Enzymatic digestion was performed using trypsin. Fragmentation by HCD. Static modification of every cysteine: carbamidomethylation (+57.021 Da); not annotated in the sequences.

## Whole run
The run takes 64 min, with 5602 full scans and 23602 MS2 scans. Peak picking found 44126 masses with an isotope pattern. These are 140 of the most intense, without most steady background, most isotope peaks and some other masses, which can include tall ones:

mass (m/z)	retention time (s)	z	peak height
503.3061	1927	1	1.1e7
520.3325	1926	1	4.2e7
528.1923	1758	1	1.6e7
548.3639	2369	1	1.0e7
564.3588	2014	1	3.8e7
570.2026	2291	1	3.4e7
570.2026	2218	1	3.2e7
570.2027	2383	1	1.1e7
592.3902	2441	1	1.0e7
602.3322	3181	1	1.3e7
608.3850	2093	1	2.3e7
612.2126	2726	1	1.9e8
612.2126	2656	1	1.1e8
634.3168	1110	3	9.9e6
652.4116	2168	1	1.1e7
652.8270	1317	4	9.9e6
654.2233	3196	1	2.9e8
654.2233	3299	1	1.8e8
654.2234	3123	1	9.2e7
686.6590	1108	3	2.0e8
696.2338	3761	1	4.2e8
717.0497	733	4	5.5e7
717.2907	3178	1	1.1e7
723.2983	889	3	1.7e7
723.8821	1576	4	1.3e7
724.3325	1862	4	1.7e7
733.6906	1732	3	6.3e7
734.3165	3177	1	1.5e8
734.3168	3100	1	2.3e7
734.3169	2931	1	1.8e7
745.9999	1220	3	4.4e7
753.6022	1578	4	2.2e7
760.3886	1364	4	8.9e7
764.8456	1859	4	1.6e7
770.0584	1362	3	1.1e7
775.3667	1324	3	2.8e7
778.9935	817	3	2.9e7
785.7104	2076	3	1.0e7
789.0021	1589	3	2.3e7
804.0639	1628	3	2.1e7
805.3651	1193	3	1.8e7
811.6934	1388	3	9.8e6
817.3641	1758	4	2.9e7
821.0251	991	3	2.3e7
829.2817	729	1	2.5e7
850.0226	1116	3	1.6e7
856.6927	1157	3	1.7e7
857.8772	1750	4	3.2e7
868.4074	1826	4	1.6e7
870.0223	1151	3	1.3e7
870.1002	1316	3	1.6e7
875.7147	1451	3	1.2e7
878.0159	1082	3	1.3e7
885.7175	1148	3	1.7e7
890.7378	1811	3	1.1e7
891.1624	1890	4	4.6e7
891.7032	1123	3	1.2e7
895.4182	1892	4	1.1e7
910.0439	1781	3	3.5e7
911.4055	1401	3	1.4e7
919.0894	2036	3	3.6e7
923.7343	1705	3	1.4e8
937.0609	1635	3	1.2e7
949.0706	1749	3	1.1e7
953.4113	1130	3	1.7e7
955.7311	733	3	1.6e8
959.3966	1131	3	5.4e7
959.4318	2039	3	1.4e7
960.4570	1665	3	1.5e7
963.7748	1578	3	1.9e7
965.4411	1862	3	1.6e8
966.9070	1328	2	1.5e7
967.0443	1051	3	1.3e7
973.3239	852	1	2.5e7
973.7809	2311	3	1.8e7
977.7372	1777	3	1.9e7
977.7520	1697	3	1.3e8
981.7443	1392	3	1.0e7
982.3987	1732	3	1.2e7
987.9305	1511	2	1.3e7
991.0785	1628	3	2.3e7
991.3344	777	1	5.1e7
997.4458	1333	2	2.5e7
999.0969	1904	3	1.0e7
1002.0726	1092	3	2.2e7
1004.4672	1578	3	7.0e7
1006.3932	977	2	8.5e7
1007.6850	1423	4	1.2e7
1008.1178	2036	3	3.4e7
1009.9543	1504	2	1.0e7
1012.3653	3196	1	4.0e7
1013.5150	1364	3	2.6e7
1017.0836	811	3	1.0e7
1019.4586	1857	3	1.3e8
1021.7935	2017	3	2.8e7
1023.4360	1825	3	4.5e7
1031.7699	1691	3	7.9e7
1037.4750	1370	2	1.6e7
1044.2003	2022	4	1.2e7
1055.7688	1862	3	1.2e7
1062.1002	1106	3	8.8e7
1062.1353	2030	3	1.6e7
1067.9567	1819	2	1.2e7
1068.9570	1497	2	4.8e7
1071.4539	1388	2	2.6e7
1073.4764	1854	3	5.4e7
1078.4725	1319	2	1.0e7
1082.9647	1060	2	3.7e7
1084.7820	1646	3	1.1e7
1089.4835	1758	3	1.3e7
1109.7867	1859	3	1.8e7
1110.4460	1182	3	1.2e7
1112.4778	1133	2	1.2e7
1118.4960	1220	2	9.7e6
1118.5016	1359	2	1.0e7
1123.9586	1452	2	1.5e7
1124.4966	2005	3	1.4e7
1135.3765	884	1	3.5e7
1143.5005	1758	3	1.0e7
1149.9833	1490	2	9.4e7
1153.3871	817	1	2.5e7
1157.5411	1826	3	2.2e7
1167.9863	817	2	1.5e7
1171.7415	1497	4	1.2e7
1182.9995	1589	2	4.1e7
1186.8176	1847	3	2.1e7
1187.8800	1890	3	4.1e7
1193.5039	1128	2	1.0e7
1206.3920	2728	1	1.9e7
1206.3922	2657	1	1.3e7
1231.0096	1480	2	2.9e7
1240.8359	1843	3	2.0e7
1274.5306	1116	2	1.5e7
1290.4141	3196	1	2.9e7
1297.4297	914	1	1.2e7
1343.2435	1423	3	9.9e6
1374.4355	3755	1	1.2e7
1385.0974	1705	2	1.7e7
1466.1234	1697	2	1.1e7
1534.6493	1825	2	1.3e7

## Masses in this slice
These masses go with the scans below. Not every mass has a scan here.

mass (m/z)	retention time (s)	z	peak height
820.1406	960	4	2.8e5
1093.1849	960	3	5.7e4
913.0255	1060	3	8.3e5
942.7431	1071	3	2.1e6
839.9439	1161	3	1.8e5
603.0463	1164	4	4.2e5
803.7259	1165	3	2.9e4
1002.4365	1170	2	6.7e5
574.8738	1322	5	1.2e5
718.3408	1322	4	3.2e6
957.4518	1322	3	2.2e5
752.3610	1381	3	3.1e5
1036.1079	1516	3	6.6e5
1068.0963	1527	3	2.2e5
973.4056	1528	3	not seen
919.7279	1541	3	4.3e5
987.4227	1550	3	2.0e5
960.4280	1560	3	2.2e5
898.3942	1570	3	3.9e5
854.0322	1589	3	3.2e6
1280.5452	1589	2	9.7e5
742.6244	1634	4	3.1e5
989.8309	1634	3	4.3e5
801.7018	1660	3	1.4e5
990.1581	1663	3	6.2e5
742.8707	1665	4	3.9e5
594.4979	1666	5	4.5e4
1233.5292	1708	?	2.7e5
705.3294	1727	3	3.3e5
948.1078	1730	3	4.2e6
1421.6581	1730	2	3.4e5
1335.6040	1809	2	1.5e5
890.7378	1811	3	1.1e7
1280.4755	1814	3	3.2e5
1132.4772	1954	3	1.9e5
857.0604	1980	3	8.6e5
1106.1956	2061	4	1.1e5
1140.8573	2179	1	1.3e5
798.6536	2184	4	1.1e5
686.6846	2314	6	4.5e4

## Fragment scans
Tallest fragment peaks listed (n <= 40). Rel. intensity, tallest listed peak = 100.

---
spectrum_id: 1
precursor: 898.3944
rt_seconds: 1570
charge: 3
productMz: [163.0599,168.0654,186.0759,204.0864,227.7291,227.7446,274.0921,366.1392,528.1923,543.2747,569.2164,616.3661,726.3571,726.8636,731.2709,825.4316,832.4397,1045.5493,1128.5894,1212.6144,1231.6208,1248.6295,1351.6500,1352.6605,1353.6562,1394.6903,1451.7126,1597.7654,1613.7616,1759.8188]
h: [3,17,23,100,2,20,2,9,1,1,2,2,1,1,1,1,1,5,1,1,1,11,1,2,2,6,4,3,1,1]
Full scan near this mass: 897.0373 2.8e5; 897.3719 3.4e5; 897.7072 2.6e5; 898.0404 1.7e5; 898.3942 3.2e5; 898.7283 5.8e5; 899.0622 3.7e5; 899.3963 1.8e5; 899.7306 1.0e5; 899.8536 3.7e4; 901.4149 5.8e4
Putative IDs:
* N[Glycan:HexNAc5Hex3Fuc1]VTDLVEGAK, 0.90
Annotated peaks: 168.0654 -> HexNAc-2H2O oxonium, 186.0759 -> HexNAc-H2O oxonium, 204.0864 -> HexNAc oxonium, 366.1392 -> HexHexNAc oxonium, 528.1923 -> Hex2HexNAc oxonium, 543.2747 -> b5+, 616.3661 -> y6+, 726.3571 -> Y2++, 726.8636 -> Y2++ isotope, 832.4397 -> y8+, 1045.5493 -> Y0+, 1248.6295 -> Y1+, 1394.6903 -> Y1+Fuc+, 1451.7126 -> Y2+, 1597.7654 -> Y2+Fuc+, 1613.7616 -> Y3+

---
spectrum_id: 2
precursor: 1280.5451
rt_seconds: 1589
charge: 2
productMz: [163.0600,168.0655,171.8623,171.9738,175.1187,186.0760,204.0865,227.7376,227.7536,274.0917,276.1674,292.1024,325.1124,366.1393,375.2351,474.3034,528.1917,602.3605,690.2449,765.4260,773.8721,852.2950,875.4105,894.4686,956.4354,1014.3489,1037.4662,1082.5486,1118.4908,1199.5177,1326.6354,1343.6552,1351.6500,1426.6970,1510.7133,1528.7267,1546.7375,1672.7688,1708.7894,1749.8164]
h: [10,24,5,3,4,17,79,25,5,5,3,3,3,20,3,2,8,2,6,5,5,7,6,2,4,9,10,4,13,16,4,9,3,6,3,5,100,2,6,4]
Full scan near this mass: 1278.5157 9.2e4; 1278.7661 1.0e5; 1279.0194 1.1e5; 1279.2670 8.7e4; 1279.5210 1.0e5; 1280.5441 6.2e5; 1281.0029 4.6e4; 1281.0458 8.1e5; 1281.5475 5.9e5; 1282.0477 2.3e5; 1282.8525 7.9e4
Putative IDs:
* FNSTEYQVVTR plus an N-glycan near 1216 Da; its composition is open, 0.90
Annotated peaks: 168.0655 -> HexNAc-2H2O oxonium, 175.1187 -> y1+, 186.0760 -> HexNAc-H2O oxonium, 204.0865 -> HexNAc oxonium, 276.1674 -> y2+, 366.1393 -> HexHexNAc oxonium, 375.2351 -> y3+, 474.3034 -> y4+, 528.1917 -> Hex2HexNAc oxonium, 602.3605 -> y5+, 765.4260 -> y6+, 773.8721 -> Y1++, 875.4105 -> Y2++, 894.4686 -> y7+, 956.4354 -> Y3++, 1037.4662 -> Y4++, 1082.5486 -> y9+, 1118.4908 -> Y5++, 1343.6552 -> Y0+, 1546.7375 -> Y1+, 1749.8164 -> Y2+

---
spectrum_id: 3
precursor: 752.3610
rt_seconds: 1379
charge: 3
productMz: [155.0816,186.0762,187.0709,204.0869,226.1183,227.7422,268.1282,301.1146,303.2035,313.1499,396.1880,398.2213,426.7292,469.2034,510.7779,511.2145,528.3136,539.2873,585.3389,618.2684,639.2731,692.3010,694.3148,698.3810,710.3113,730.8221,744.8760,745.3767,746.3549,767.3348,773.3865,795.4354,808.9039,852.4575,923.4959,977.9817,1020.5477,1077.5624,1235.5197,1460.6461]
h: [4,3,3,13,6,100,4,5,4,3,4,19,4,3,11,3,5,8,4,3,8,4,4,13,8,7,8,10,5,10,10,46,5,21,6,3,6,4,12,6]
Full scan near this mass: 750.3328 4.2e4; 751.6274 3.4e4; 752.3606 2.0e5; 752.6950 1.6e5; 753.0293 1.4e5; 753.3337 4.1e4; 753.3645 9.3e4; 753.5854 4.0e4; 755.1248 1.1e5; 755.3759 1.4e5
Putative IDs:
* GEGGPP[Oxidation]GAAGPP[Oxidation]GGSGPAGPP[Oxidation]GPQGVK, 0.65
Annotated peaks: 155.0816 -> GP internal, 187.0709 -> b2+, 226.1183 -> PQ internal, 268.1282 -> GPP[Oxidation] internal, 301.1146 -> b4+, 303.2035 -> y3+, 313.1499 -> P[Oxidation]GAA internal, 396.1880 -> P[Oxidation]GPQ internal, 398.2213 -> y8++, 426.7292 -> y9++, 469.2034 -> PP[Oxidation]GGSG internal, 510.7779 -> y11++, 511.2145 -> b6+, 528.3136 -> y5+, 539.2873 -> y12++, 585.3389 -> y6+, 639.2731 -> b8+, 692.3010 -> b9-H2O+, 698.3810 -> y7+, 710.3113 -> b9+, 744.8760 -> y17++, 745.3767 -> y17++ isotope, 746.3549 -> p-H2O+++, 767.3348 -> b10+, 773.3865 -> y18++, 795.4354 -> y8+, 808.9039 -> y19++, 852.4575 -> y9+, 923.4959 -> y10+, 977.9817 -> y23++, 1020.5477 -> y11+, 1077.5624 -> y12+, 1235.5197 -> b16+, 1460.6461 -> b19+

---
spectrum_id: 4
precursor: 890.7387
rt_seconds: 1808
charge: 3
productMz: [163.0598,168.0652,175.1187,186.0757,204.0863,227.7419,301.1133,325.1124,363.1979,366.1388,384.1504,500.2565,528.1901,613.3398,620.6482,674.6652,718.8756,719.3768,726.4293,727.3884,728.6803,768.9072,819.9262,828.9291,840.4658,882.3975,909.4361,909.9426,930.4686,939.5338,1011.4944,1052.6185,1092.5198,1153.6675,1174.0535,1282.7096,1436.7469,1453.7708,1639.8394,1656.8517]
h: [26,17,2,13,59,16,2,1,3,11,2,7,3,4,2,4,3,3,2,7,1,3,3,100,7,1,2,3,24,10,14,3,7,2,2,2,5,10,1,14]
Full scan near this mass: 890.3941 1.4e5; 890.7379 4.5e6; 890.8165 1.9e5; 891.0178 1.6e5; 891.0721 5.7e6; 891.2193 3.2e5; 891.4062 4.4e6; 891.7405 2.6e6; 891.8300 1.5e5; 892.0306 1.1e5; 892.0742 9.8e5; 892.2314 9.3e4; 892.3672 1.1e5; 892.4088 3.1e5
Putative IDs:
* GN[Glycan:HexNAc2Hex5]ETIVNLIHSTR, 0.90
Annotated peaks: 168.0652 -> HexNAc-2H2O oxonium, 175.1187 -> y1+, 186.0757 -> HexNAc-H2O oxonium, 204.0863 -> HexNAc oxonium, 301.1133 -> b3+, 363.1979 -> y3+, 366.1388 -> HexHexNAc oxonium, 384.1504 -> b4-H2O+, 500.2565 -> y4+, 528.1901 -> Hex2HexNAc oxonium, 613.3398 -> y5+, 620.6482 -> Y2+++, 674.6652 -> Y3+++, 726.4293 -> y6+, 727.3884 -> Y0++, 728.6803 -> Y4+++, 828.9291 -> Y1++, 840.4658 -> y7+, 930.4686 -> Y2++, 939.5338 -> y8+, 1011.4944 -> Y3++, 1052.6185 -> y9+, 1092.5198 -> Y4++, 1153.6675 -> y10+, 1282.7096 -> y11+, 1453.7708 -> Y0+, 1656.8517 -> Y1+

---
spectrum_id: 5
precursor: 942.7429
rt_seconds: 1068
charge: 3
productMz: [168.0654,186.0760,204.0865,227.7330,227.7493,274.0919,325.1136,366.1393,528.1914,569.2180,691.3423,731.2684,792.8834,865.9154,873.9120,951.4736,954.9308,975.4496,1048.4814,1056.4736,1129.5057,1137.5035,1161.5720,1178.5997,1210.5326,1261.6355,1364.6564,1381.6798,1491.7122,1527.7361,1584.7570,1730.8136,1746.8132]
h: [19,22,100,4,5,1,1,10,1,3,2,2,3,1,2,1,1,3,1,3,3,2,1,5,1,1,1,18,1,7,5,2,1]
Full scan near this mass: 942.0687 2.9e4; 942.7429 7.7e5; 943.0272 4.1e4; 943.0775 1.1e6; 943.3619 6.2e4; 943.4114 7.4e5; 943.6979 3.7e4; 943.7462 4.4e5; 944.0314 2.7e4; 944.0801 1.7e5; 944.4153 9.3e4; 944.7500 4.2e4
Putative IDs: not identified

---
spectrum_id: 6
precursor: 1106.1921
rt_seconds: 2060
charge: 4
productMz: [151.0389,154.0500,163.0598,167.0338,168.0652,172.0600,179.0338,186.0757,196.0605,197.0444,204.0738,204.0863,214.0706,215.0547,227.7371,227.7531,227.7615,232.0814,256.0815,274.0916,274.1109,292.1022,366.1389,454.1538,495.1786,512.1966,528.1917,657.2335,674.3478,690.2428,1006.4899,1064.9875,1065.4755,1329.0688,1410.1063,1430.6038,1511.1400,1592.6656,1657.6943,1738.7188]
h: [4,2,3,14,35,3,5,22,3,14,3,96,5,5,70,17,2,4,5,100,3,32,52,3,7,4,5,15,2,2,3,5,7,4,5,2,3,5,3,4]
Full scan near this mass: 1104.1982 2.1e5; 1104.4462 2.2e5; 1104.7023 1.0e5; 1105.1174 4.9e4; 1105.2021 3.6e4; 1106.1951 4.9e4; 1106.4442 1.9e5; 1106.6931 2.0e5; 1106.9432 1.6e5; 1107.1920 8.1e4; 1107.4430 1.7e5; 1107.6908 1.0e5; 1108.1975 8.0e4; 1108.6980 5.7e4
Putative IDs: none found

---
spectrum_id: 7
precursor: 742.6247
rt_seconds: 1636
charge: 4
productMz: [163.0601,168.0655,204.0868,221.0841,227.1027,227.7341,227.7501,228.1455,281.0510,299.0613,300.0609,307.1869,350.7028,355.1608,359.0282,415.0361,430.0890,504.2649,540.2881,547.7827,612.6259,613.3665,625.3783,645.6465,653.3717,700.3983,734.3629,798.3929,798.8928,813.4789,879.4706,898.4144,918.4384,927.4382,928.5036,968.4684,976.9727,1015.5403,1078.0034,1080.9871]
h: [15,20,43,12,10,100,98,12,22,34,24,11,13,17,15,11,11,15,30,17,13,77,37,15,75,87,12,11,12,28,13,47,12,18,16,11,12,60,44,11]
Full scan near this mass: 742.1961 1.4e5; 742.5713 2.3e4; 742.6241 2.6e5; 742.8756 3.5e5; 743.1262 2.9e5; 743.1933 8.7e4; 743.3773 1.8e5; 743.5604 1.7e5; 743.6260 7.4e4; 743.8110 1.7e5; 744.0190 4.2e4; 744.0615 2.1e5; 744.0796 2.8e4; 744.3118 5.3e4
Putative IDs:
* ARPSQLPEQSSSAQQNGSVSDISPVQAAK, 0.99
Annotated peaks: 227.1027 -> PE internal, 228.1455 -> b2+, 307.1869 -> y6++, 350.7028 -> y7++, 355.1608 -> PEQ internal, 504.2649 -> b9++, 540.2881 -> b5+, 547.7827 -> b10++, 613.3665 -> y6+, 625.3783 -> a6+, 653.3717 -> b6+, 700.3983 -> y7+, 734.3629 -> b14++, 798.3929 -> b15++, 798.8928 -> b15++ isotope, 813.4789 -> y8+, 879.4706 -> b8+, 918.4384 -> b18-H2O++, 927.4382 -> b18++, 928.5036 -> y9+, 968.4684 -> b19-NH3++, 976.9727 -> b19++, 1015.5403 -> y10+, 1078.0034 -> b21++

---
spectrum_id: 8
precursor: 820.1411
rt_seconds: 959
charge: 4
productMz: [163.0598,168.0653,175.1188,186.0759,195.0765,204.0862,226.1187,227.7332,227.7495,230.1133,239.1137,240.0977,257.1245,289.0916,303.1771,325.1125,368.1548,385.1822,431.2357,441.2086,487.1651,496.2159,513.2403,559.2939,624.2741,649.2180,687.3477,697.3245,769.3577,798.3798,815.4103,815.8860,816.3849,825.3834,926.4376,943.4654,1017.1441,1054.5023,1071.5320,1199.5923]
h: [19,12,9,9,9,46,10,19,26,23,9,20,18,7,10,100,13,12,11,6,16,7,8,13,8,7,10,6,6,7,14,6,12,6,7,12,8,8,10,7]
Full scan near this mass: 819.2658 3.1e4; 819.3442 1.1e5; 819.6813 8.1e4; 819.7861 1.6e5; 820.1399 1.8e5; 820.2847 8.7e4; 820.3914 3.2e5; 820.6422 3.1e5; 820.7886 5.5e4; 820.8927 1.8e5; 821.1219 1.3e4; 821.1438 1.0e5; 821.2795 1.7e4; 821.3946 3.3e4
Putative IDs:
* TQPQSQQQQQQQQQQQQQQQQQQQQR, 0.99
Annotated peaks: 175.1188 -> y1+, 230.1133 -> b2+, 303.1771 -> y2+, 385.1822 -> QQQ internal, 431.2357 -> y3+, 441.2086 -> QPQS internal, 513.2403 -> QQQQ internal, 559.2939 -> y4+, 687.3477 -> y5+, 697.3245 -> PQSQQQ internal, 798.3798 -> b7+, 815.4103 -> y6+, 815.8860 -> p-NH3++++, 926.4376 -> b8+, 943.4654 -> y7+, 1054.5023 -> b9+, 1071.5320 -> y8+, 1199.5923 -> y9+

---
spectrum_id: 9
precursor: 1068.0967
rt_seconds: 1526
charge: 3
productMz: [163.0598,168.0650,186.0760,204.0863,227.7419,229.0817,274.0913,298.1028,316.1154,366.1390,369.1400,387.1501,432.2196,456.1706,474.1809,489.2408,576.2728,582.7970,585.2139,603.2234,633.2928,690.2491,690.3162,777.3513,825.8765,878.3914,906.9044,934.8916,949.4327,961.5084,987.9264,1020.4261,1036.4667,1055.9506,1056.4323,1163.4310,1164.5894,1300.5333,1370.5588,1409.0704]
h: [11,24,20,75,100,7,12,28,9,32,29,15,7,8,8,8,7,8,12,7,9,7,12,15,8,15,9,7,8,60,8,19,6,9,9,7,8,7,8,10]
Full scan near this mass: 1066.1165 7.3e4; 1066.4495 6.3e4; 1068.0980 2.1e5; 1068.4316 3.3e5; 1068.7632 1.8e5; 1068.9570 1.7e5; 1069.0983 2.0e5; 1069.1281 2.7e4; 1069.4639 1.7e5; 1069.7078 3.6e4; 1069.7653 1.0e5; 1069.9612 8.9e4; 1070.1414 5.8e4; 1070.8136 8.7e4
Putative IDs:
* [Acetyl]-ADSASESDTDAAGGGPAAMQSSCSATSGGSGGGGGGK, 0.99
Annotated peaks: 229.0817 -> b2+, 298.1028 -> b3-H2O+, 316.1154 -> b3+, 369.1400 -> b4-H2O+, 387.1501 -> b4+, 432.2196 -> y6+, 456.1706 -> b5-H2O+, 474.1809 -> b5+, 489.2408 -> y7+, 576.2728 -> y8+, 585.2139 -> b6-H2O+, 603.2234 -> b6+, 633.2928 -> y9+, 690.2491 -> b7+, 690.3162 -> y10+, 777.3513 -> y11+, 878.3914 -> y12+, 934.8916 -> y22++, 949.4327 -> y13+, 1020.4261 -> y25++, 1036.4667 -> y14+, 1055.9506 -> y26++, 1163.4310 -> b12+, 1300.5333 -> y31++, 1370.5588 -> y17+

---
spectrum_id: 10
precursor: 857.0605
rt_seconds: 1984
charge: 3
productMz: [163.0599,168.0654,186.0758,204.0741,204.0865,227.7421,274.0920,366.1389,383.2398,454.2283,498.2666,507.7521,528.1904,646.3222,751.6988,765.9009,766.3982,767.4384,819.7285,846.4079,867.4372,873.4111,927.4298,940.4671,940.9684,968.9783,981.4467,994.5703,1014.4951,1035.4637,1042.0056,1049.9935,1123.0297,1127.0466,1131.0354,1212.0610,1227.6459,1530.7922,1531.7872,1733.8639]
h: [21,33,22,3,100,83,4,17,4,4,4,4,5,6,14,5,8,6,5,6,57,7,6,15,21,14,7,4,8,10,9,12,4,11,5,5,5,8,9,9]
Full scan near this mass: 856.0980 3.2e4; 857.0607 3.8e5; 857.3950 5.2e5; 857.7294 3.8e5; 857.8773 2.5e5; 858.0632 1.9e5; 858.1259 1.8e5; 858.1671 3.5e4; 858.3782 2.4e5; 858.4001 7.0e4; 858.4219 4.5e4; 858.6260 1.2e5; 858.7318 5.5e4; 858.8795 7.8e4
Putative IDs:
* TN[Glycan:HexNAc2Hex3Fuc1]SSFVQGLVDHVK, 0.90
Annotated peaks: 168.0654 -> HexNAc-2H2O oxonium, 186.0758 -> HexNAc-H2O oxonium, 204.0865 -> HexNAc oxonium, 366.1389 -> HexHexNAc oxonium, 383.2398 -> y3+, 498.2666 -> y4+, 528.1904 -> Hex2HexNAc oxonium, 646.3222 -> Y2+++, 765.9009 -> Y0++, 766.3982 -> Y0++ isotope, 767.4384 -> y7+, 867.4372 -> Y1++, 940.4671 -> Y1+Fuc++, 940.9684 -> Y1+Fuc++ isotope, 968.9783 -> Y2++, 994.5703 -> y9+, 1042.0056 -> Y2+Fuc++, 1049.9935 -> Y3++, 1131.0354 -> Y4++, 1212.0610 -> Y5++, 1530.7922 -> Y0+, 1531.7872 -> Y0+ isotope, 1733.8639 -> Y1+

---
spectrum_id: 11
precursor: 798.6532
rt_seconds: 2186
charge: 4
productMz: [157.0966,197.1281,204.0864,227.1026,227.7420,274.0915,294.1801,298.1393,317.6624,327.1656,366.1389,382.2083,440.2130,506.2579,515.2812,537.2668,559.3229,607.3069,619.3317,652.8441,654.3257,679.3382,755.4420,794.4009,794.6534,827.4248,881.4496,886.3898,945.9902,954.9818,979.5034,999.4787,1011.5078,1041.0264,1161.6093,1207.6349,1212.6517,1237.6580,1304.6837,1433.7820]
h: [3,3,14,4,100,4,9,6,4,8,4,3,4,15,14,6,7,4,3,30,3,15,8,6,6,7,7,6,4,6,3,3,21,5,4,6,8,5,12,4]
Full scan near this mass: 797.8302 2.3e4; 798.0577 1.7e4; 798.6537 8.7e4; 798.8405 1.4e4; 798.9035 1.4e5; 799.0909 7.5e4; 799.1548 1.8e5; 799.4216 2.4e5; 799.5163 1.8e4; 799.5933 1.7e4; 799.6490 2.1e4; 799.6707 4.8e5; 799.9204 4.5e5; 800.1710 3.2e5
Putative IDs:
* IDGGAGGDSGVLLTAQTITSESASTTTTTHITK, 0.60
Annotated peaks: 537.2668 -> y10-NH3++, 794.4009 -> p-NH3++++, 794.6534 -> p-NH3++++ isotope, 881.4496 -> y17-H2O++, 886.3898 -> b11+, 999.4787 -> b12+, 1161.6093 -> y11+

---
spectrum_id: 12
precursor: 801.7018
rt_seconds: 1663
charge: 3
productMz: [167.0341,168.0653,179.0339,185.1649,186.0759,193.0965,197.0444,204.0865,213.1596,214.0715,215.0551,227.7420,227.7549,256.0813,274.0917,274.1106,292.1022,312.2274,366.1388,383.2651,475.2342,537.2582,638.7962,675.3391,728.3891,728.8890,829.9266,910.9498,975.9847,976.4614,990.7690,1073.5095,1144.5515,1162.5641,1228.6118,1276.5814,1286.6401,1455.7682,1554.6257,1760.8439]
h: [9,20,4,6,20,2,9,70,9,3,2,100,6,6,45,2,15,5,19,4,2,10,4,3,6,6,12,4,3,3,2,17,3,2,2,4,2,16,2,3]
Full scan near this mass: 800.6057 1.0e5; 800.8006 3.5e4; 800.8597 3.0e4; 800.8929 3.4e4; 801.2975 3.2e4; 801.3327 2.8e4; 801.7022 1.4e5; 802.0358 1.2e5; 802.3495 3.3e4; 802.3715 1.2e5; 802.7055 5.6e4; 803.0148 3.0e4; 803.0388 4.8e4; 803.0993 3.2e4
Putative IDs: unassigned

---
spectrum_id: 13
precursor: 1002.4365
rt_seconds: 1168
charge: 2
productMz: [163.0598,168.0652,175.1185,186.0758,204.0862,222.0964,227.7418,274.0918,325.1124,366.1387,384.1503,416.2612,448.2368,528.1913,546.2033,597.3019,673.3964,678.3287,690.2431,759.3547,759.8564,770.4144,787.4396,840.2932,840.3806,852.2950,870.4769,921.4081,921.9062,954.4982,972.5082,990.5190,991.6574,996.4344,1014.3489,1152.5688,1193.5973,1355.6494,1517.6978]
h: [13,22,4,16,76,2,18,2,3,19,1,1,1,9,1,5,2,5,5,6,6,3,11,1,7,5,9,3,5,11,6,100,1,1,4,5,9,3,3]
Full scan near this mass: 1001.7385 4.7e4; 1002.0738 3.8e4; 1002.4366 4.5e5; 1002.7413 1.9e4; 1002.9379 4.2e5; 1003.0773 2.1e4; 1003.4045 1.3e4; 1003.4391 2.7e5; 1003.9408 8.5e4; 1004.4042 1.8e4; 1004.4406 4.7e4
Putative IDs:
* N[Glycan:HexNAc2Hex5]GSLQIR, 0.90
Annotated peaks: 168.0652 -> HexNAc-2H2O oxonium, 175.1185 -> y1+, 186.0758 -> HexNAc-H2O oxonium, 204.0862 -> HexNAc oxonium, 366.1387 -> HexHexNAc oxonium, 416.2612 -> y3+, 528.1913 -> Hex2HexNAc oxonium, 597.3019 -> Y2++, 673.3964 -> y6+, 678.3287 -> Y3++, 759.3547 -> Y4++, 759.8564 -> Y4++ isotope, 787.4396 -> Y0+, 840.3806 -> Y5++, 990.5190 -> Y1+, 1193.5973 -> Y2+, 1355.6494 -> Y3+, 1517.6978 -> Y4+

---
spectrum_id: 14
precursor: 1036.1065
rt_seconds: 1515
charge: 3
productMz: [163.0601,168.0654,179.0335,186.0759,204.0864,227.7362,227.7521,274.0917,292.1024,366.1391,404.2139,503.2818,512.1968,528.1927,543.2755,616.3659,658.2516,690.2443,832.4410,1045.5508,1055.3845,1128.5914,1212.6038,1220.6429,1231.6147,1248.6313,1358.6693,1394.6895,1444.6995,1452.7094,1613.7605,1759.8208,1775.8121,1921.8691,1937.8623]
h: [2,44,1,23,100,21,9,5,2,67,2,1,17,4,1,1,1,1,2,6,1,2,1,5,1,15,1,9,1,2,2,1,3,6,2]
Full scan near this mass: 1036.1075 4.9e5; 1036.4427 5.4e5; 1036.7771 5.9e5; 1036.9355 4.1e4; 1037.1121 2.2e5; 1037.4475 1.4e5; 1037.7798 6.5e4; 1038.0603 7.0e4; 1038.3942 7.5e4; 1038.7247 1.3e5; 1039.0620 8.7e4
Putative IDs:
* N[Glycan:HexNAc4Hex5Fuc1NeuAc1]VTDLVEGAK selected as M+1, 0.90
Annotated peaks: 168.0654 -> HexNAc-2H2O oxonium, 186.0759 -> HexNAc-H2O oxonium, 204.0864 -> HexNAc oxonium, 274.0917 -> NeuAc-H2O oxonium, 292.1024 -> NeuAc oxonium, 366.1391 -> HexHexNAc oxonium, 404.2139 -> y4+, 503.2818 -> y5+, 512.1968 -> HexHexNAcFuc oxonium, 528.1927 -> Hex2HexNAc oxonium, 543.2755 -> b5+, 616.3659 -> y6+, 832.4410 -> y8+, 1045.5508 -> Y0+, 1248.6313 -> Y1+, 1394.6895 -> Y1+Fuc+, 1613.7605 -> Y3+, 1775.8121 -> Y4+, 1937.8623 -> Y5+

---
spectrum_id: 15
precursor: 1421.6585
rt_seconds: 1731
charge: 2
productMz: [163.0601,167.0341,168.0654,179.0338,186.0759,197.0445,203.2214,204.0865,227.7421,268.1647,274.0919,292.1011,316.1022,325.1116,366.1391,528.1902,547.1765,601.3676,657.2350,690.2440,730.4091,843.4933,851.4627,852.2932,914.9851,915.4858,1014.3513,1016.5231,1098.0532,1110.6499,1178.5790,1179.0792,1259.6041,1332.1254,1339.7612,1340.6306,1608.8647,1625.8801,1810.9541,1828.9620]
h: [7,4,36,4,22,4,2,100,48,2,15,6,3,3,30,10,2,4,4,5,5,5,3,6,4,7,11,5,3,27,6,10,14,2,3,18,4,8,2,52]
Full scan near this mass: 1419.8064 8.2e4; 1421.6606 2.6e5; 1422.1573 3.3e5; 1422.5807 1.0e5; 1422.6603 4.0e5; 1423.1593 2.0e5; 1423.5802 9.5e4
Putative IDs:
* ANTTQPGIIEGGQVLK with an N-glycan of about 1216 Da, composition not settled, 0.90
Annotated peaks: 168.0654 -> HexNAc-2H2O oxonium, 186.0759 -> HexNAc-H2O oxonium, 204.0865 -> HexNAc oxonium, 268.1647 -> PGI internal, 366.1391 -> HexHexNAc oxonium, 528.1902 -> Hex2HexNAc oxonium, 601.3676 -> y6+, 730.4091 -> y7+, 843.4933 -> y8+, 914.9851 -> Y1++, 915.4858 -> Y1++ isotope, 1016.5231 -> Y2++, 1110.6499 -> y11+, 1178.5790 -> Y4++, 1179.0792 -> Y4++ isotope, 1259.6041 -> Y5++, 1339.7612 -> y13+, 1625.8801 -> Y0+, 1828.9620 -> Y1+

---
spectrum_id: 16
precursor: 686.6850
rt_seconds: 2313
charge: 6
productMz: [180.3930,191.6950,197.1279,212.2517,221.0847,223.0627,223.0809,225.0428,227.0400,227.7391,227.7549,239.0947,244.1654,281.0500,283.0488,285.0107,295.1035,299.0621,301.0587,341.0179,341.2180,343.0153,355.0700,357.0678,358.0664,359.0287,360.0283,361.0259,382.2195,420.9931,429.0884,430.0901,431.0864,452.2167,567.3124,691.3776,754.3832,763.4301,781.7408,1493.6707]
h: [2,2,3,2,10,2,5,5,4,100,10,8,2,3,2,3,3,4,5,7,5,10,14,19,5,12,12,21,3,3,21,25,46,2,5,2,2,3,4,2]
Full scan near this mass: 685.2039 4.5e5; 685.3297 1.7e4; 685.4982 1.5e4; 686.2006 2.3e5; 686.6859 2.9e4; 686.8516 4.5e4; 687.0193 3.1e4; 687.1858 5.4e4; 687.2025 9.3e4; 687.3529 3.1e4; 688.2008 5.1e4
Putative IDs:
* APSHQGPVEPDPILSFTPVTLQSRPEPSSGDGAPVPEPPK, 0.60
Annotated peaks: 244.1654 -> y2+, 341.2180 -> y3+, 382.2195 -> y7++, 452.2167 -> b9++, 567.3124 -> y5+, 754.3832 -> b15-H2O++, 763.4301 -> y7+

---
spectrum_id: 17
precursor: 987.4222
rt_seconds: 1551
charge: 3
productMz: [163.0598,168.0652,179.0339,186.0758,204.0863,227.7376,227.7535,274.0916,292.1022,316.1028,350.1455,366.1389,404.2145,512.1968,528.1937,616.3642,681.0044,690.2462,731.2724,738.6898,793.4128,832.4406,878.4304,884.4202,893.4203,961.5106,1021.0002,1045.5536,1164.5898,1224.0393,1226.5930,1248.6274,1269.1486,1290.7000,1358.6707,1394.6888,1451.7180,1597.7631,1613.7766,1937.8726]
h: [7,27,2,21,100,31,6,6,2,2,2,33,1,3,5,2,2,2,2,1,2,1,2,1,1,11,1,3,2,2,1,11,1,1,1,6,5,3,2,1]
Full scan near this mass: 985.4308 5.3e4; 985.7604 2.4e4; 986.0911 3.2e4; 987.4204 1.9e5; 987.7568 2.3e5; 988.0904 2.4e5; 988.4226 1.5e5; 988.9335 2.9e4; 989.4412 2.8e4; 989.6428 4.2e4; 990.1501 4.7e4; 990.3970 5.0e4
Putative IDs:
* NVTDLVEGAK carrying about 1915 Da of N-glycan of unsettled composition, 0.90
Annotated peaks: 168.0652 -> HexNAc-2H2O oxonium, 186.0758 -> HexNAc-H2O oxonium, 204.0863 -> HexNAc oxonium, 366.1389 -> HexHexNAc oxonium, 404.2145 -> y4+, 512.1968 -> HexHexNAcFuc oxonium, 528.1937 -> Hex2HexNAc oxonium, 616.3642 -> y6+, 832.4406 -> y8+, 1045.5536 -> Y0+, 1248.6274 -> Y1+, 1394.6888 -> Y1+Fuc+, 1451.7180 -> Y2+, 1597.7631 -> Y2+Fuc+, 1613.7766 -> Y3+, 1937.8726 -> Y5+

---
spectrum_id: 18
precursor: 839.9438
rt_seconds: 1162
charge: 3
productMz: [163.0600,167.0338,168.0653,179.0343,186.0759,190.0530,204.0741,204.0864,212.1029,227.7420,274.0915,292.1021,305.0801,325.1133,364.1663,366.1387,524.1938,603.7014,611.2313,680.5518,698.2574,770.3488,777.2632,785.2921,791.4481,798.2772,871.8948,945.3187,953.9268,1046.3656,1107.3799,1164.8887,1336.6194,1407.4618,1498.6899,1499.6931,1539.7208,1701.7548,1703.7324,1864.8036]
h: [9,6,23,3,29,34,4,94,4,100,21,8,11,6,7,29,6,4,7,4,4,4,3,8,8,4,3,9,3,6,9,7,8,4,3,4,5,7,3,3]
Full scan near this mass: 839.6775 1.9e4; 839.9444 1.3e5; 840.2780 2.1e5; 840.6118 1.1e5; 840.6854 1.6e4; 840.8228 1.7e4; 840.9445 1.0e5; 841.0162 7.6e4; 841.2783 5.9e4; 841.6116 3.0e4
Putative IDs:
* [Acetyl]-M[Oxidation]DPNCSCSTGGSCTCSSSCGCK, 0.99
Annotated peaks: 190.0530 -> b1+, 305.0801 -> b2+, 364.1663 -> y3+, 524.1938 -> y4+, 603.7014 -> y10++, 611.2313 -> y5+, 698.2574 -> y6+, 785.2921 -> y7+, 798.2772 -> y15++, 945.3187 -> y8+, 1046.3656 -> y9+, 1107.3799 -> y20++, 1164.8887 -> y21++, 1407.4618 -> y13+

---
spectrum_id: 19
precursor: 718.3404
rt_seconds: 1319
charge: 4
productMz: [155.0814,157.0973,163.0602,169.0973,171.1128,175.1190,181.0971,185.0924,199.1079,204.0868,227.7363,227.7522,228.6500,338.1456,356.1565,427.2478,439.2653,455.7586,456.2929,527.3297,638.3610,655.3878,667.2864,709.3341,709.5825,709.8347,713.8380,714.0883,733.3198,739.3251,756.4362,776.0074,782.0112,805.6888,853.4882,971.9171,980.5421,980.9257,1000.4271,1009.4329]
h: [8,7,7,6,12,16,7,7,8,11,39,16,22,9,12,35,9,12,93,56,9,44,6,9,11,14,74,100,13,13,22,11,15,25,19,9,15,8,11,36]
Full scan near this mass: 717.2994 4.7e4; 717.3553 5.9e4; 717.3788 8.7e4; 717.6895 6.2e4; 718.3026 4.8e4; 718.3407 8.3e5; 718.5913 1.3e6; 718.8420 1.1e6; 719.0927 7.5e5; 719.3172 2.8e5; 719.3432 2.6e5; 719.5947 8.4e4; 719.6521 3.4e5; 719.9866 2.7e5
Putative IDs:
* GGGPSPTSGAPSPSHHSSSGGSSGPTQAPALR, 0.90
Annotated peaks: 155.0814 -> GP internal, 157.0973 -> PS-CO internal, 169.0973 -> AP internal, 171.1128 -> PT-CO internal, 175.1190 -> y1+, 181.0971 -> PT-H2O internal, 185.0924 -> PS internal, 199.1079 -> PT internal, 228.6500 -> y4++, 338.1456 -> b5-H2O+, 356.1565 -> b5+, 427.2478 -> y8++, 439.2653 -> y4-NH3+, 455.7586 -> y9++, 456.2929 -> y4+, 527.3297 -> y5+, 638.3610 -> y6-NH3+, 655.3878 -> y6+, 713.8380 -> p-H2O++++, 714.0883 -> p-NH3++++, 739.3251 -> b26+++, 756.4362 -> y7+, 782.0112 -> b27+++, 805.6888 -> b28+++, 853.4882 -> y8+, 971.9171 -> b23-H2O++, 980.9257 -> b23++, 1000.4271 -> b24-H2O++, 1009.4329 -> b24++

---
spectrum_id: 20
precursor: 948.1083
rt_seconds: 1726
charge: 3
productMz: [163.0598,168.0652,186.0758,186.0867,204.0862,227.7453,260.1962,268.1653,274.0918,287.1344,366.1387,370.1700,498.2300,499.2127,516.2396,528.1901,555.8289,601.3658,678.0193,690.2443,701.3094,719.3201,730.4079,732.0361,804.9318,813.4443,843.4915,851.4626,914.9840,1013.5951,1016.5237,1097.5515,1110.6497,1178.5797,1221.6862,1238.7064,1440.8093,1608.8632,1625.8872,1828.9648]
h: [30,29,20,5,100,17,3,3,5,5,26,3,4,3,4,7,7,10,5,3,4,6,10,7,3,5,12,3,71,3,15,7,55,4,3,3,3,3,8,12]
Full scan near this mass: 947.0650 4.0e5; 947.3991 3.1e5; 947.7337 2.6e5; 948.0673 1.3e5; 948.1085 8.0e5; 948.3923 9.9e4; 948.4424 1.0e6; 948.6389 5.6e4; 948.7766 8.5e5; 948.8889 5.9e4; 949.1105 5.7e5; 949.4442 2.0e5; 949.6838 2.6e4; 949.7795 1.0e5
Putative IDs:
* ANTTQPGIIEGGQVLK, glycosylated (about 1216 Da of glycan, composition uncertain), 0.90
Annotated peaks: 168.0652 -> HexNAc-2H2O oxonium, 186.0758 -> HexNAc-H2O oxonium, 186.0867 -> b2+, 204.0862 -> HexNAc oxonium, 260.1962 -> y2+, 268.1653 -> PGI internal, 287.1344 -> b3+, 366.1387 -> HexHexNAc oxonium, 370.1700 -> b4-H2O+, 498.2300 -> b5-H2O+, 499.2127 -> b5-NH3+, 516.2396 -> b5+, 528.1901 -> Hex2HexNAc oxonium, 555.8289 -> y11++, 601.3658 -> y6+, 678.0193 -> Y2+++, 730.4079 -> y7+, 732.0361 -> Y3+++, 813.4443 -> Y0++, 843.4915 -> y8+, 914.9840 -> Y1++, 1013.5951 -> y10+, 1016.5237 -> Y2++, 1097.5515 -> Y3++, 1110.6497 -> y11+, 1178.5797 -> Y4++, 1221.6862 -> y12-NH3+, 1238.7064 -> y12+, 1440.8093 -> y14+, 1625.8872 -> Y0+, 1828.9648 -> Y1+

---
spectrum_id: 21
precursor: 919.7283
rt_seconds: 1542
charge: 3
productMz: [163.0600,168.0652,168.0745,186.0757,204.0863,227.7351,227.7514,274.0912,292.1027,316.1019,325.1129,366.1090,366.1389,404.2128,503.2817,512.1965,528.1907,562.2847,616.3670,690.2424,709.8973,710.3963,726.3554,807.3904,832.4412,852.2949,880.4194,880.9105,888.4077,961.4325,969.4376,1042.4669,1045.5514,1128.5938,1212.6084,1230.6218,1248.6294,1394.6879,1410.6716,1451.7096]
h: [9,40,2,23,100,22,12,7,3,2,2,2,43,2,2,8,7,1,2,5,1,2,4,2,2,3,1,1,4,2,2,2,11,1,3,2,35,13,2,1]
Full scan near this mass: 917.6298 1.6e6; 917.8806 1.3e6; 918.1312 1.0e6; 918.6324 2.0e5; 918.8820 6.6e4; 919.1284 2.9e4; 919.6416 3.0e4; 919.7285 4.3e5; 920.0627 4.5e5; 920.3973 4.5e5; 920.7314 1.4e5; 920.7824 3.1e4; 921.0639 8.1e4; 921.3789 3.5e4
Putative IDs:
* NVTDLVEGAK carrying about 1712 Da of N-glycan of unsettled composition, 0.90
Annotated peaks: 168.0652 -> HexNAc-2H2O oxonium, 186.0757 -> HexNAc-H2O oxonium, 204.0863 -> HexNAc oxonium, 366.1389 -> HexHexNAc oxonium, 404.2128 -> y4+, 503.2817 -> y5+, 512.1965 -> HexHexNAcFuc oxonium, 528.1907 -> Hex2HexNAc oxonium, 616.3670 -> y6+, 726.3554 -> Y2++, 807.3904 -> Y3++, 832.4412 -> y8+, 888.4077 -> Y4++, 969.4376 -> Y5++, 1045.5514 -> Y0+, 1248.6294 -> Y1+, 1394.6879 -> Y1+Fuc+, 1451.7096 -> Y2+

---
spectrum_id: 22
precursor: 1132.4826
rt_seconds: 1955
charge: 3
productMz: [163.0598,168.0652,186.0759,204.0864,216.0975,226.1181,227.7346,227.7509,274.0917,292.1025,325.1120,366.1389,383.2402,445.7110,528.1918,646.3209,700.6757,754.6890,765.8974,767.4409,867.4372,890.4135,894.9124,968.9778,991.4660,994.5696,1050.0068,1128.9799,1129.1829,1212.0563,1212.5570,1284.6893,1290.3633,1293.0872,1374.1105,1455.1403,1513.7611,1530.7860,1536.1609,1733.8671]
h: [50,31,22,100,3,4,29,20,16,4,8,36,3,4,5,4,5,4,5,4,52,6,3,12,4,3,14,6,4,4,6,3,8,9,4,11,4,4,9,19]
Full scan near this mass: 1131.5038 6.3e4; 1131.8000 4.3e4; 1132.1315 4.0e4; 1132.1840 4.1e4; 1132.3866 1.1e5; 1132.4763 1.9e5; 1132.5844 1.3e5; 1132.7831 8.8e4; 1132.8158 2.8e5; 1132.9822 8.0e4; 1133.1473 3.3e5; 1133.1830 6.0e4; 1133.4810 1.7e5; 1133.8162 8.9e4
Putative IDs:
* TNSSFVQGLVDHVK plus an N-glycan near 1865 Da; its composition is open, 0.90
Annotated peaks: 168.0652 -> HexNAc-2H2O oxonium, 186.0759 -> HexNAc-H2O oxonium, 204.0864 -> HexNAc oxonium, 216.0975 -> b2+, 366.1389 -> HexHexNAc oxonium, 383.2402 -> y3+, 528.1918 -> Hex2HexNAc oxonium, 646.3209 -> Y2+++, 765.8974 -> Y0++, 767.4409 -> y7+, 867.4372 -> Y1++, 968.9778 -> Y2++, 994.5696 -> y9+, 1050.0068 -> Y3++, 1212.0563 -> Y5++, 1212.5570 -> Y5++ isotope, 1530.7860 -> Y0+, 1733.8671 -> Y1+

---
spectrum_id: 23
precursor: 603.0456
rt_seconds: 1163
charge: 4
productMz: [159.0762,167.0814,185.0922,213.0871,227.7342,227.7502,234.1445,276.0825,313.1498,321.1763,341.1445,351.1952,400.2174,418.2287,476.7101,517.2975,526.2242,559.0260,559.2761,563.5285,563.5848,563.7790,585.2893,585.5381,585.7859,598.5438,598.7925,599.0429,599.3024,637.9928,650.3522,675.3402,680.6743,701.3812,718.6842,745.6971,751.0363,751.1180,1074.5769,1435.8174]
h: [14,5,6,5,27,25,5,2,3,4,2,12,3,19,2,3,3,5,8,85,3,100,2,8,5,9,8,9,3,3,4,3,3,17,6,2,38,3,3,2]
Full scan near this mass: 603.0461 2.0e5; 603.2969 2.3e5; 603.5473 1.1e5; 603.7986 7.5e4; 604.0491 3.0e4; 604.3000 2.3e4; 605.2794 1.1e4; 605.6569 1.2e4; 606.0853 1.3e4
Putative IDs:
* ASPDQNASTHTPQSSAKPSVPSSK, 0.90
Annotated peaks: 159.0762 -> b2+, 234.1445 -> y2+, 313.1498 -> PQS internal, 321.1763 -> y3+, 341.1445 -> PDQ internal, 351.1952 -> y7++, 400.2174 -> y4-H2O+, 418.2287 -> y4+, 517.2975 -> y5+, 526.2242 -> PDQNA internal, 563.5285 -> y22++++, 563.7790 -> y22++++ isotope, 585.2893 -> y23++++, 598.5438 -> p-H2O++++, 598.7925 -> p-NH3++++, 599.0429 -> p-NH3++++ isotope, 650.3522 -> y13++, 701.3812 -> y7+, 718.6842 -> y21+++, 751.0363 -> y22+++, 1074.5769 -> y11+

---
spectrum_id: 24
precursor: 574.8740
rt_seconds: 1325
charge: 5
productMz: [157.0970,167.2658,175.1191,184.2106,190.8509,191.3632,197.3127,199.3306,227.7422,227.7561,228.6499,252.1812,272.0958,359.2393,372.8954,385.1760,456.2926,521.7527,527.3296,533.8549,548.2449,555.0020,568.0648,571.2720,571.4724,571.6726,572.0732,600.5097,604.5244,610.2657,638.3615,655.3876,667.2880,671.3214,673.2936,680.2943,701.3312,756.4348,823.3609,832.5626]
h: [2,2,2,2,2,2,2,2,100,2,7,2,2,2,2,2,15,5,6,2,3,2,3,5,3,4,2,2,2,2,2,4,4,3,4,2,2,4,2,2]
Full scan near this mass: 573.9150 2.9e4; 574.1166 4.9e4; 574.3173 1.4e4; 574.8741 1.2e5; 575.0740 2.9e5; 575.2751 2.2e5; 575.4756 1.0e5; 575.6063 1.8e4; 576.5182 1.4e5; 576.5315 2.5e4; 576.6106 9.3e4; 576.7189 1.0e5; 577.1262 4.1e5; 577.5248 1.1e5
Same neutral mass as scan 19, in a different charge state and at about the same time. Recurring here: that scan's y1+, y4+, y4++, y5+, y6+ and y7+.
Putative IDs:
* GGGPSPTSGAPSPSHHSSSGGSSGPTQAPALR, 0.90
Annotated peaks: 175.1191 -> y1+, 228.6499 -> y4++, 359.2393 -> y3+, 456.2926 -> y4+, 527.3296 -> y5+, 571.2720 -> p-H2O^5, 571.4724 -> p-NH3^5, 571.6726 -> p-NH3^5 isotope, 638.3615 -> y6-NH3+, 655.3876 -> y6+, 673.2936 -> b24+++, 680.2943 -> b9-H2O+, 701.3312 -> y22+++, 756.4348 -> y7+

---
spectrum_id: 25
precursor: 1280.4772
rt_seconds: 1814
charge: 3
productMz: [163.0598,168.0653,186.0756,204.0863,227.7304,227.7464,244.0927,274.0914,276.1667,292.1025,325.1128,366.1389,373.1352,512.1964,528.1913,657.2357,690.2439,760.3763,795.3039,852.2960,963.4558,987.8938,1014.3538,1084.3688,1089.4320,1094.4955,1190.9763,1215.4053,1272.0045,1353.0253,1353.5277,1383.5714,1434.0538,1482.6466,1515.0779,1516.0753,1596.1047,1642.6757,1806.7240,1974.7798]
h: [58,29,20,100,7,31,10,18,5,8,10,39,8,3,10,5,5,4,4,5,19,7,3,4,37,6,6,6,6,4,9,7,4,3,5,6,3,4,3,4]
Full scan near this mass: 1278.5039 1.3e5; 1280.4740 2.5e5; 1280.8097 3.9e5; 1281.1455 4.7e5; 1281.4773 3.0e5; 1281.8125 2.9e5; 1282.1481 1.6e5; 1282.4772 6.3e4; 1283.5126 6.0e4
Putative IDs:
* DQEYCVCEMPCNLTR carrying about 1865 Da of N-glycan of unsettled composition, 0.90
Annotated peaks: 168.0653 -> HexNAc-2H2O oxonium, 186.0756 -> HexNAc-H2O oxonium, 204.0863 -> HexNAc oxonium, 244.0927 -> b2+, 276.1667 -> y2+, 366.1389 -> HexHexNAc oxonium, 373.1352 -> b3+, 528.1913 -> Hex2HexNAc oxonium, 760.3763 -> y6+, 795.3039 -> b6+, 987.8938 -> Y0++, 1084.3688 -> b8+, 1089.4320 -> Y1++, 1190.9763 -> Y2++, 1215.4053 -> b9+, 1272.0045 -> Y3++, 1353.0253 -> Y4++, 1353.5277 -> Y4++ isotope, 1434.0538 -> Y5++, 1974.7798 -> Y0+

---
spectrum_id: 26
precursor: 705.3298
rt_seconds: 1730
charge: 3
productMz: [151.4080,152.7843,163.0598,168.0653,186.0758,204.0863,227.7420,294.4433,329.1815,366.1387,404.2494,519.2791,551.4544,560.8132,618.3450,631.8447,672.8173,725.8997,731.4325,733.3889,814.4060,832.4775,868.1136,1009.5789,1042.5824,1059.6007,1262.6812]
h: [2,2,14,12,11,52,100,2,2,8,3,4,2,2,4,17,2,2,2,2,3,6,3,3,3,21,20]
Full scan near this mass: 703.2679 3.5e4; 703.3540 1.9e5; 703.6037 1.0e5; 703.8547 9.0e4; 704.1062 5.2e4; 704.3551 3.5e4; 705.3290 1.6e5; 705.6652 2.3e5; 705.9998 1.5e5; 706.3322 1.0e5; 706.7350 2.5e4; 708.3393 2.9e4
Putative IDs:
* N[Glycan:HexNAc2Hex4]LTIVDSGLK, 0.90
Annotated peaks: 168.0653 -> HexNAc-2H2O oxonium, 186.0758 -> HexNAc-H2O oxonium, 204.0863 -> HexNAc oxonium, 329.1815 -> b3+, 366.1387 -> HexHexNAc oxonium, 404.2494 -> y4+, 519.2791 -> y5+, 618.3450 -> y6+, 631.8447 -> Y1++, 731.4325 -> y7+, 733.3889 -> Y2++, 814.4060 -> Y3++, 832.4775 -> y8+, 1059.6007 -> Y0+, 1262.6812 -> Y1+

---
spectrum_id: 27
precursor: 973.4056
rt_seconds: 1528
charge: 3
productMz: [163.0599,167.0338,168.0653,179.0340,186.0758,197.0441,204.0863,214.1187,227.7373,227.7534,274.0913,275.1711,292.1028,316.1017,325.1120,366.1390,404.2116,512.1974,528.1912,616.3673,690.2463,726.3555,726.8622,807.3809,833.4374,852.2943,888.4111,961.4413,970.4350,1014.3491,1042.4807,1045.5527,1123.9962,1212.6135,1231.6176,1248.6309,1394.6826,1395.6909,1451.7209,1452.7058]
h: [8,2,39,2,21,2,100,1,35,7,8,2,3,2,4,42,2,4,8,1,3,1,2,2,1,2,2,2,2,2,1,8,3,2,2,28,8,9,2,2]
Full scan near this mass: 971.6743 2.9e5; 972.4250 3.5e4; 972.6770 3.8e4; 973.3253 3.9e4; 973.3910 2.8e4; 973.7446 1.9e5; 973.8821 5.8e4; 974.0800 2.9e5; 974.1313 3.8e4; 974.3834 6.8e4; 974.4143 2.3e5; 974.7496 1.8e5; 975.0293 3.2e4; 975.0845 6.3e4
Putative IDs:
* NVTDLVEGAK with an N-glycan of about 1873 Da, composition not settled, 0.90
Annotated peaks: 168.0653 -> HexNAc-2H2O oxonium, 186.0758 -> HexNAc-H2O oxonium, 204.0863 -> HexNAc oxonium, 214.1187 -> b2+, 274.0913 -> NeuAc-H2O oxonium, 275.1711 -> y3+, 292.1028 -> NeuAc oxonium, 366.1390 -> HexHexNAc oxonium, 404.2116 -> y4+, 528.1912 -> Hex2HexNAc oxonium, 616.3673 -> y6+, 726.3555 -> Y2++, 726.8622 -> Y2++ isotope, 807.3809 -> Y3++, 888.4111 -> Y4++, 1045.5527 -> Y0+, 1248.6309 -> Y1+, 1451.7209 -> Y2+

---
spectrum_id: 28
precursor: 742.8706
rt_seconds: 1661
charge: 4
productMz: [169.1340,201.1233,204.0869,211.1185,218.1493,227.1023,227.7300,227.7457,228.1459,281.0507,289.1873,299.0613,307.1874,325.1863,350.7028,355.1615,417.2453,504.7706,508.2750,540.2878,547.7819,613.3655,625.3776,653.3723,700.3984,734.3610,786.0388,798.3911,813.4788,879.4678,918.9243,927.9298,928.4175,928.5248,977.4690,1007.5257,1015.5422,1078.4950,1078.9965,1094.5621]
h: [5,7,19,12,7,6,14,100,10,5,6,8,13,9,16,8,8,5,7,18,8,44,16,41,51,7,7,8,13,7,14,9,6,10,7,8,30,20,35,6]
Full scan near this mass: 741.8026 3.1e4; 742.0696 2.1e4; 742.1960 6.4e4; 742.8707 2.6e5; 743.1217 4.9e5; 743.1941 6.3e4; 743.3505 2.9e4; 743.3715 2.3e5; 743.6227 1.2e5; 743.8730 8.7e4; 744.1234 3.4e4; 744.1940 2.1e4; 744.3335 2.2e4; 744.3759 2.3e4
Compared with scan 7, the neutral mass is about 0.98 Da heavier. Shared peaks include that scan's b14++, b15++, y6+, y6++, y7+, y7++, y8+ and y10+. Shifted by that mass, divided by the ion's charge: that scan's b18++ to 927.9298, b19++ to 977.4690, b21++ to 1078.4950.
Putative IDs:
* ARPSQLPEQSSSAQQN[Deamidated]GSVSDISPVQAAK, 0.95
Annotated peaks: 201.1233 -> y2-NH3+, 211.1185 -> b2-NH3+, 218.1493 -> y2+, 227.1023 -> PE internal, 228.1459 -> b2+, 289.1873 -> y3+, 307.1874 -> y6++, 325.1863 -> PVQ internal, 350.7028 -> y7++, 355.1615 -> PEQ internal, 417.2453 -> y4+, 508.2750 -> y10++, 540.2878 -> b5+, 547.7819 -> b10++, 613.3655 -> y6+, 625.3776 -> a6+, 653.3723 -> b6+, 700.3984 -> y7+, 734.3610 -> b14++, 798.3911 -> b15++, 813.4788 -> y8+, 879.4678 -> b8+, 918.9243 -> b18-H2O++, 927.9298 -> b18++, 977.4690 -> b19++, 1007.5257 -> b9+, 1015.5422 -> y10+, 1078.4950 -> b21++, 1078.9965 -> b21++ isotope, 1094.5621 -> b10+

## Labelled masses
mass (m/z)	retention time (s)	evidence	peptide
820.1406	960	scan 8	TQPQSQQQQQQQQQQQQQQQQQQQQR
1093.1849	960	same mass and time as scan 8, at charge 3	TQPQSQQQQQQQQQQQQQQQQQQQQR
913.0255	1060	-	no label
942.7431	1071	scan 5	no label
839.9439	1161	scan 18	[Acetyl]-M[Oxidation]DPNCSCSTGGSCTCSSSCGCK
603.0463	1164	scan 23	ASPDQNASTHTPQSSAKPSVPSSK
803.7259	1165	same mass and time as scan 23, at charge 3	ASPDQNASTHTPQSSAKPSVPSSK
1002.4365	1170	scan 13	N[Glycan:HexNAc2Hex5]GSLQIR
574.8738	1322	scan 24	GGGPSPTSGAPSPSHHSSSGGSSGPTQAPALR
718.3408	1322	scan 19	GGGPSPTSGAPSPSHHSSSGGSSGPTQAPALR
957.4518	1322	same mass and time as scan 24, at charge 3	GGGPSPTSGAPSPSHHSSSGGSSGPTQAPALR
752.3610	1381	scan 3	GEGGPP[Oxidation]GAAGPP[Oxidation]GGSGPAGPP[Oxidation]GPQGVK (uncertain)
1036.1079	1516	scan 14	N[Glycan:HexNAc4Hex5Fuc1NeuAc1]VTDLVEGAK selected as M+1
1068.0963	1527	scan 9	[Acetyl]-ADSASESDTDAAGGGPAAMQSSCSATSGGSGGGGGGK
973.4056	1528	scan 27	NVTDLVEGAK, glycosylated (about 1873 Da of glycan, composition uncertain)
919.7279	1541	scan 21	NVTDLVEGAK, glycosylated (about 1712 Da of glycan, composition uncertain)
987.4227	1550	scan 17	NVTDLVEGAK plus an N-glycan near 1915 Da; its composition is open
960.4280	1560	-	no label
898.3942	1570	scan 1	N[Glycan:HexNAc5Hex3Fuc1]VTDLVEGAK
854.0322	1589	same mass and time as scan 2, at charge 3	FNSTEYQVVTR with an N-glycan of about 1216 Da, composition not settled
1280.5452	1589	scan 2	FNSTEYQVVTR, glycosylated (about 1216 Da of glycan, composition uncertain)
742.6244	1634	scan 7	ARPSQLPEQSSSAQQNGSVSDISPVQAAK
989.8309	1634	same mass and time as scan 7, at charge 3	ARPSQLPEQSSSAQQNGSVSDISPVQAAK
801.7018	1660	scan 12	no label
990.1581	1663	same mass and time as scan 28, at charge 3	ARPSQLPEQSSSAQQN[Deamidated]GSVSDISPVQAAK
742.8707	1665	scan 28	ARPSQLPEQSSSAQQN[Deamidated]GSVSDISPVQAAK
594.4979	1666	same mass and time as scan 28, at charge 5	ARPSQLPEQSSSAQQN[Deamidated]GSVSDISPVQAAK
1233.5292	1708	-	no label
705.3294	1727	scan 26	N[Glycan:HexNAc2Hex4]LTIVDSGLK
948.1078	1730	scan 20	ANTTQPGIIEGGQVLK, glycosylated (about 1216 Da of glycan, composition uncertain)
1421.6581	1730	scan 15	ANTTQPGIIEGGQVLK with an N-glycan of about 1216 Da, composition not settled
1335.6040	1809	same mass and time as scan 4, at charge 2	GN[Glycan:HexNAc2Hex5]ETIVNLIHSTR
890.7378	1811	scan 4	GN[Glycan:HexNAc2Hex5]ETIVNLIHSTR
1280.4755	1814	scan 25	DQEYCVCEMPCNLTR plus an N-glycan near 1865 Da; its composition is open
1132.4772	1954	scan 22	TNSSFVQGLVDHVK, glycosylated (about 1865 Da of glycan, composition uncertain)
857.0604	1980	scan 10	TN[Glycan:HexNAc2Hex3Fuc1]SSFVQGLVDHVK
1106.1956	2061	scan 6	no label
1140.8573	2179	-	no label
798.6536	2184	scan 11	IDGGAGGDSGVLLTAQTITSESASTTTTTHITK (uncertain)
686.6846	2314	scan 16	APSHQGPVEPDPILSFTPVTLQSRPEPSSGDGAPVPEPPK (uncertain)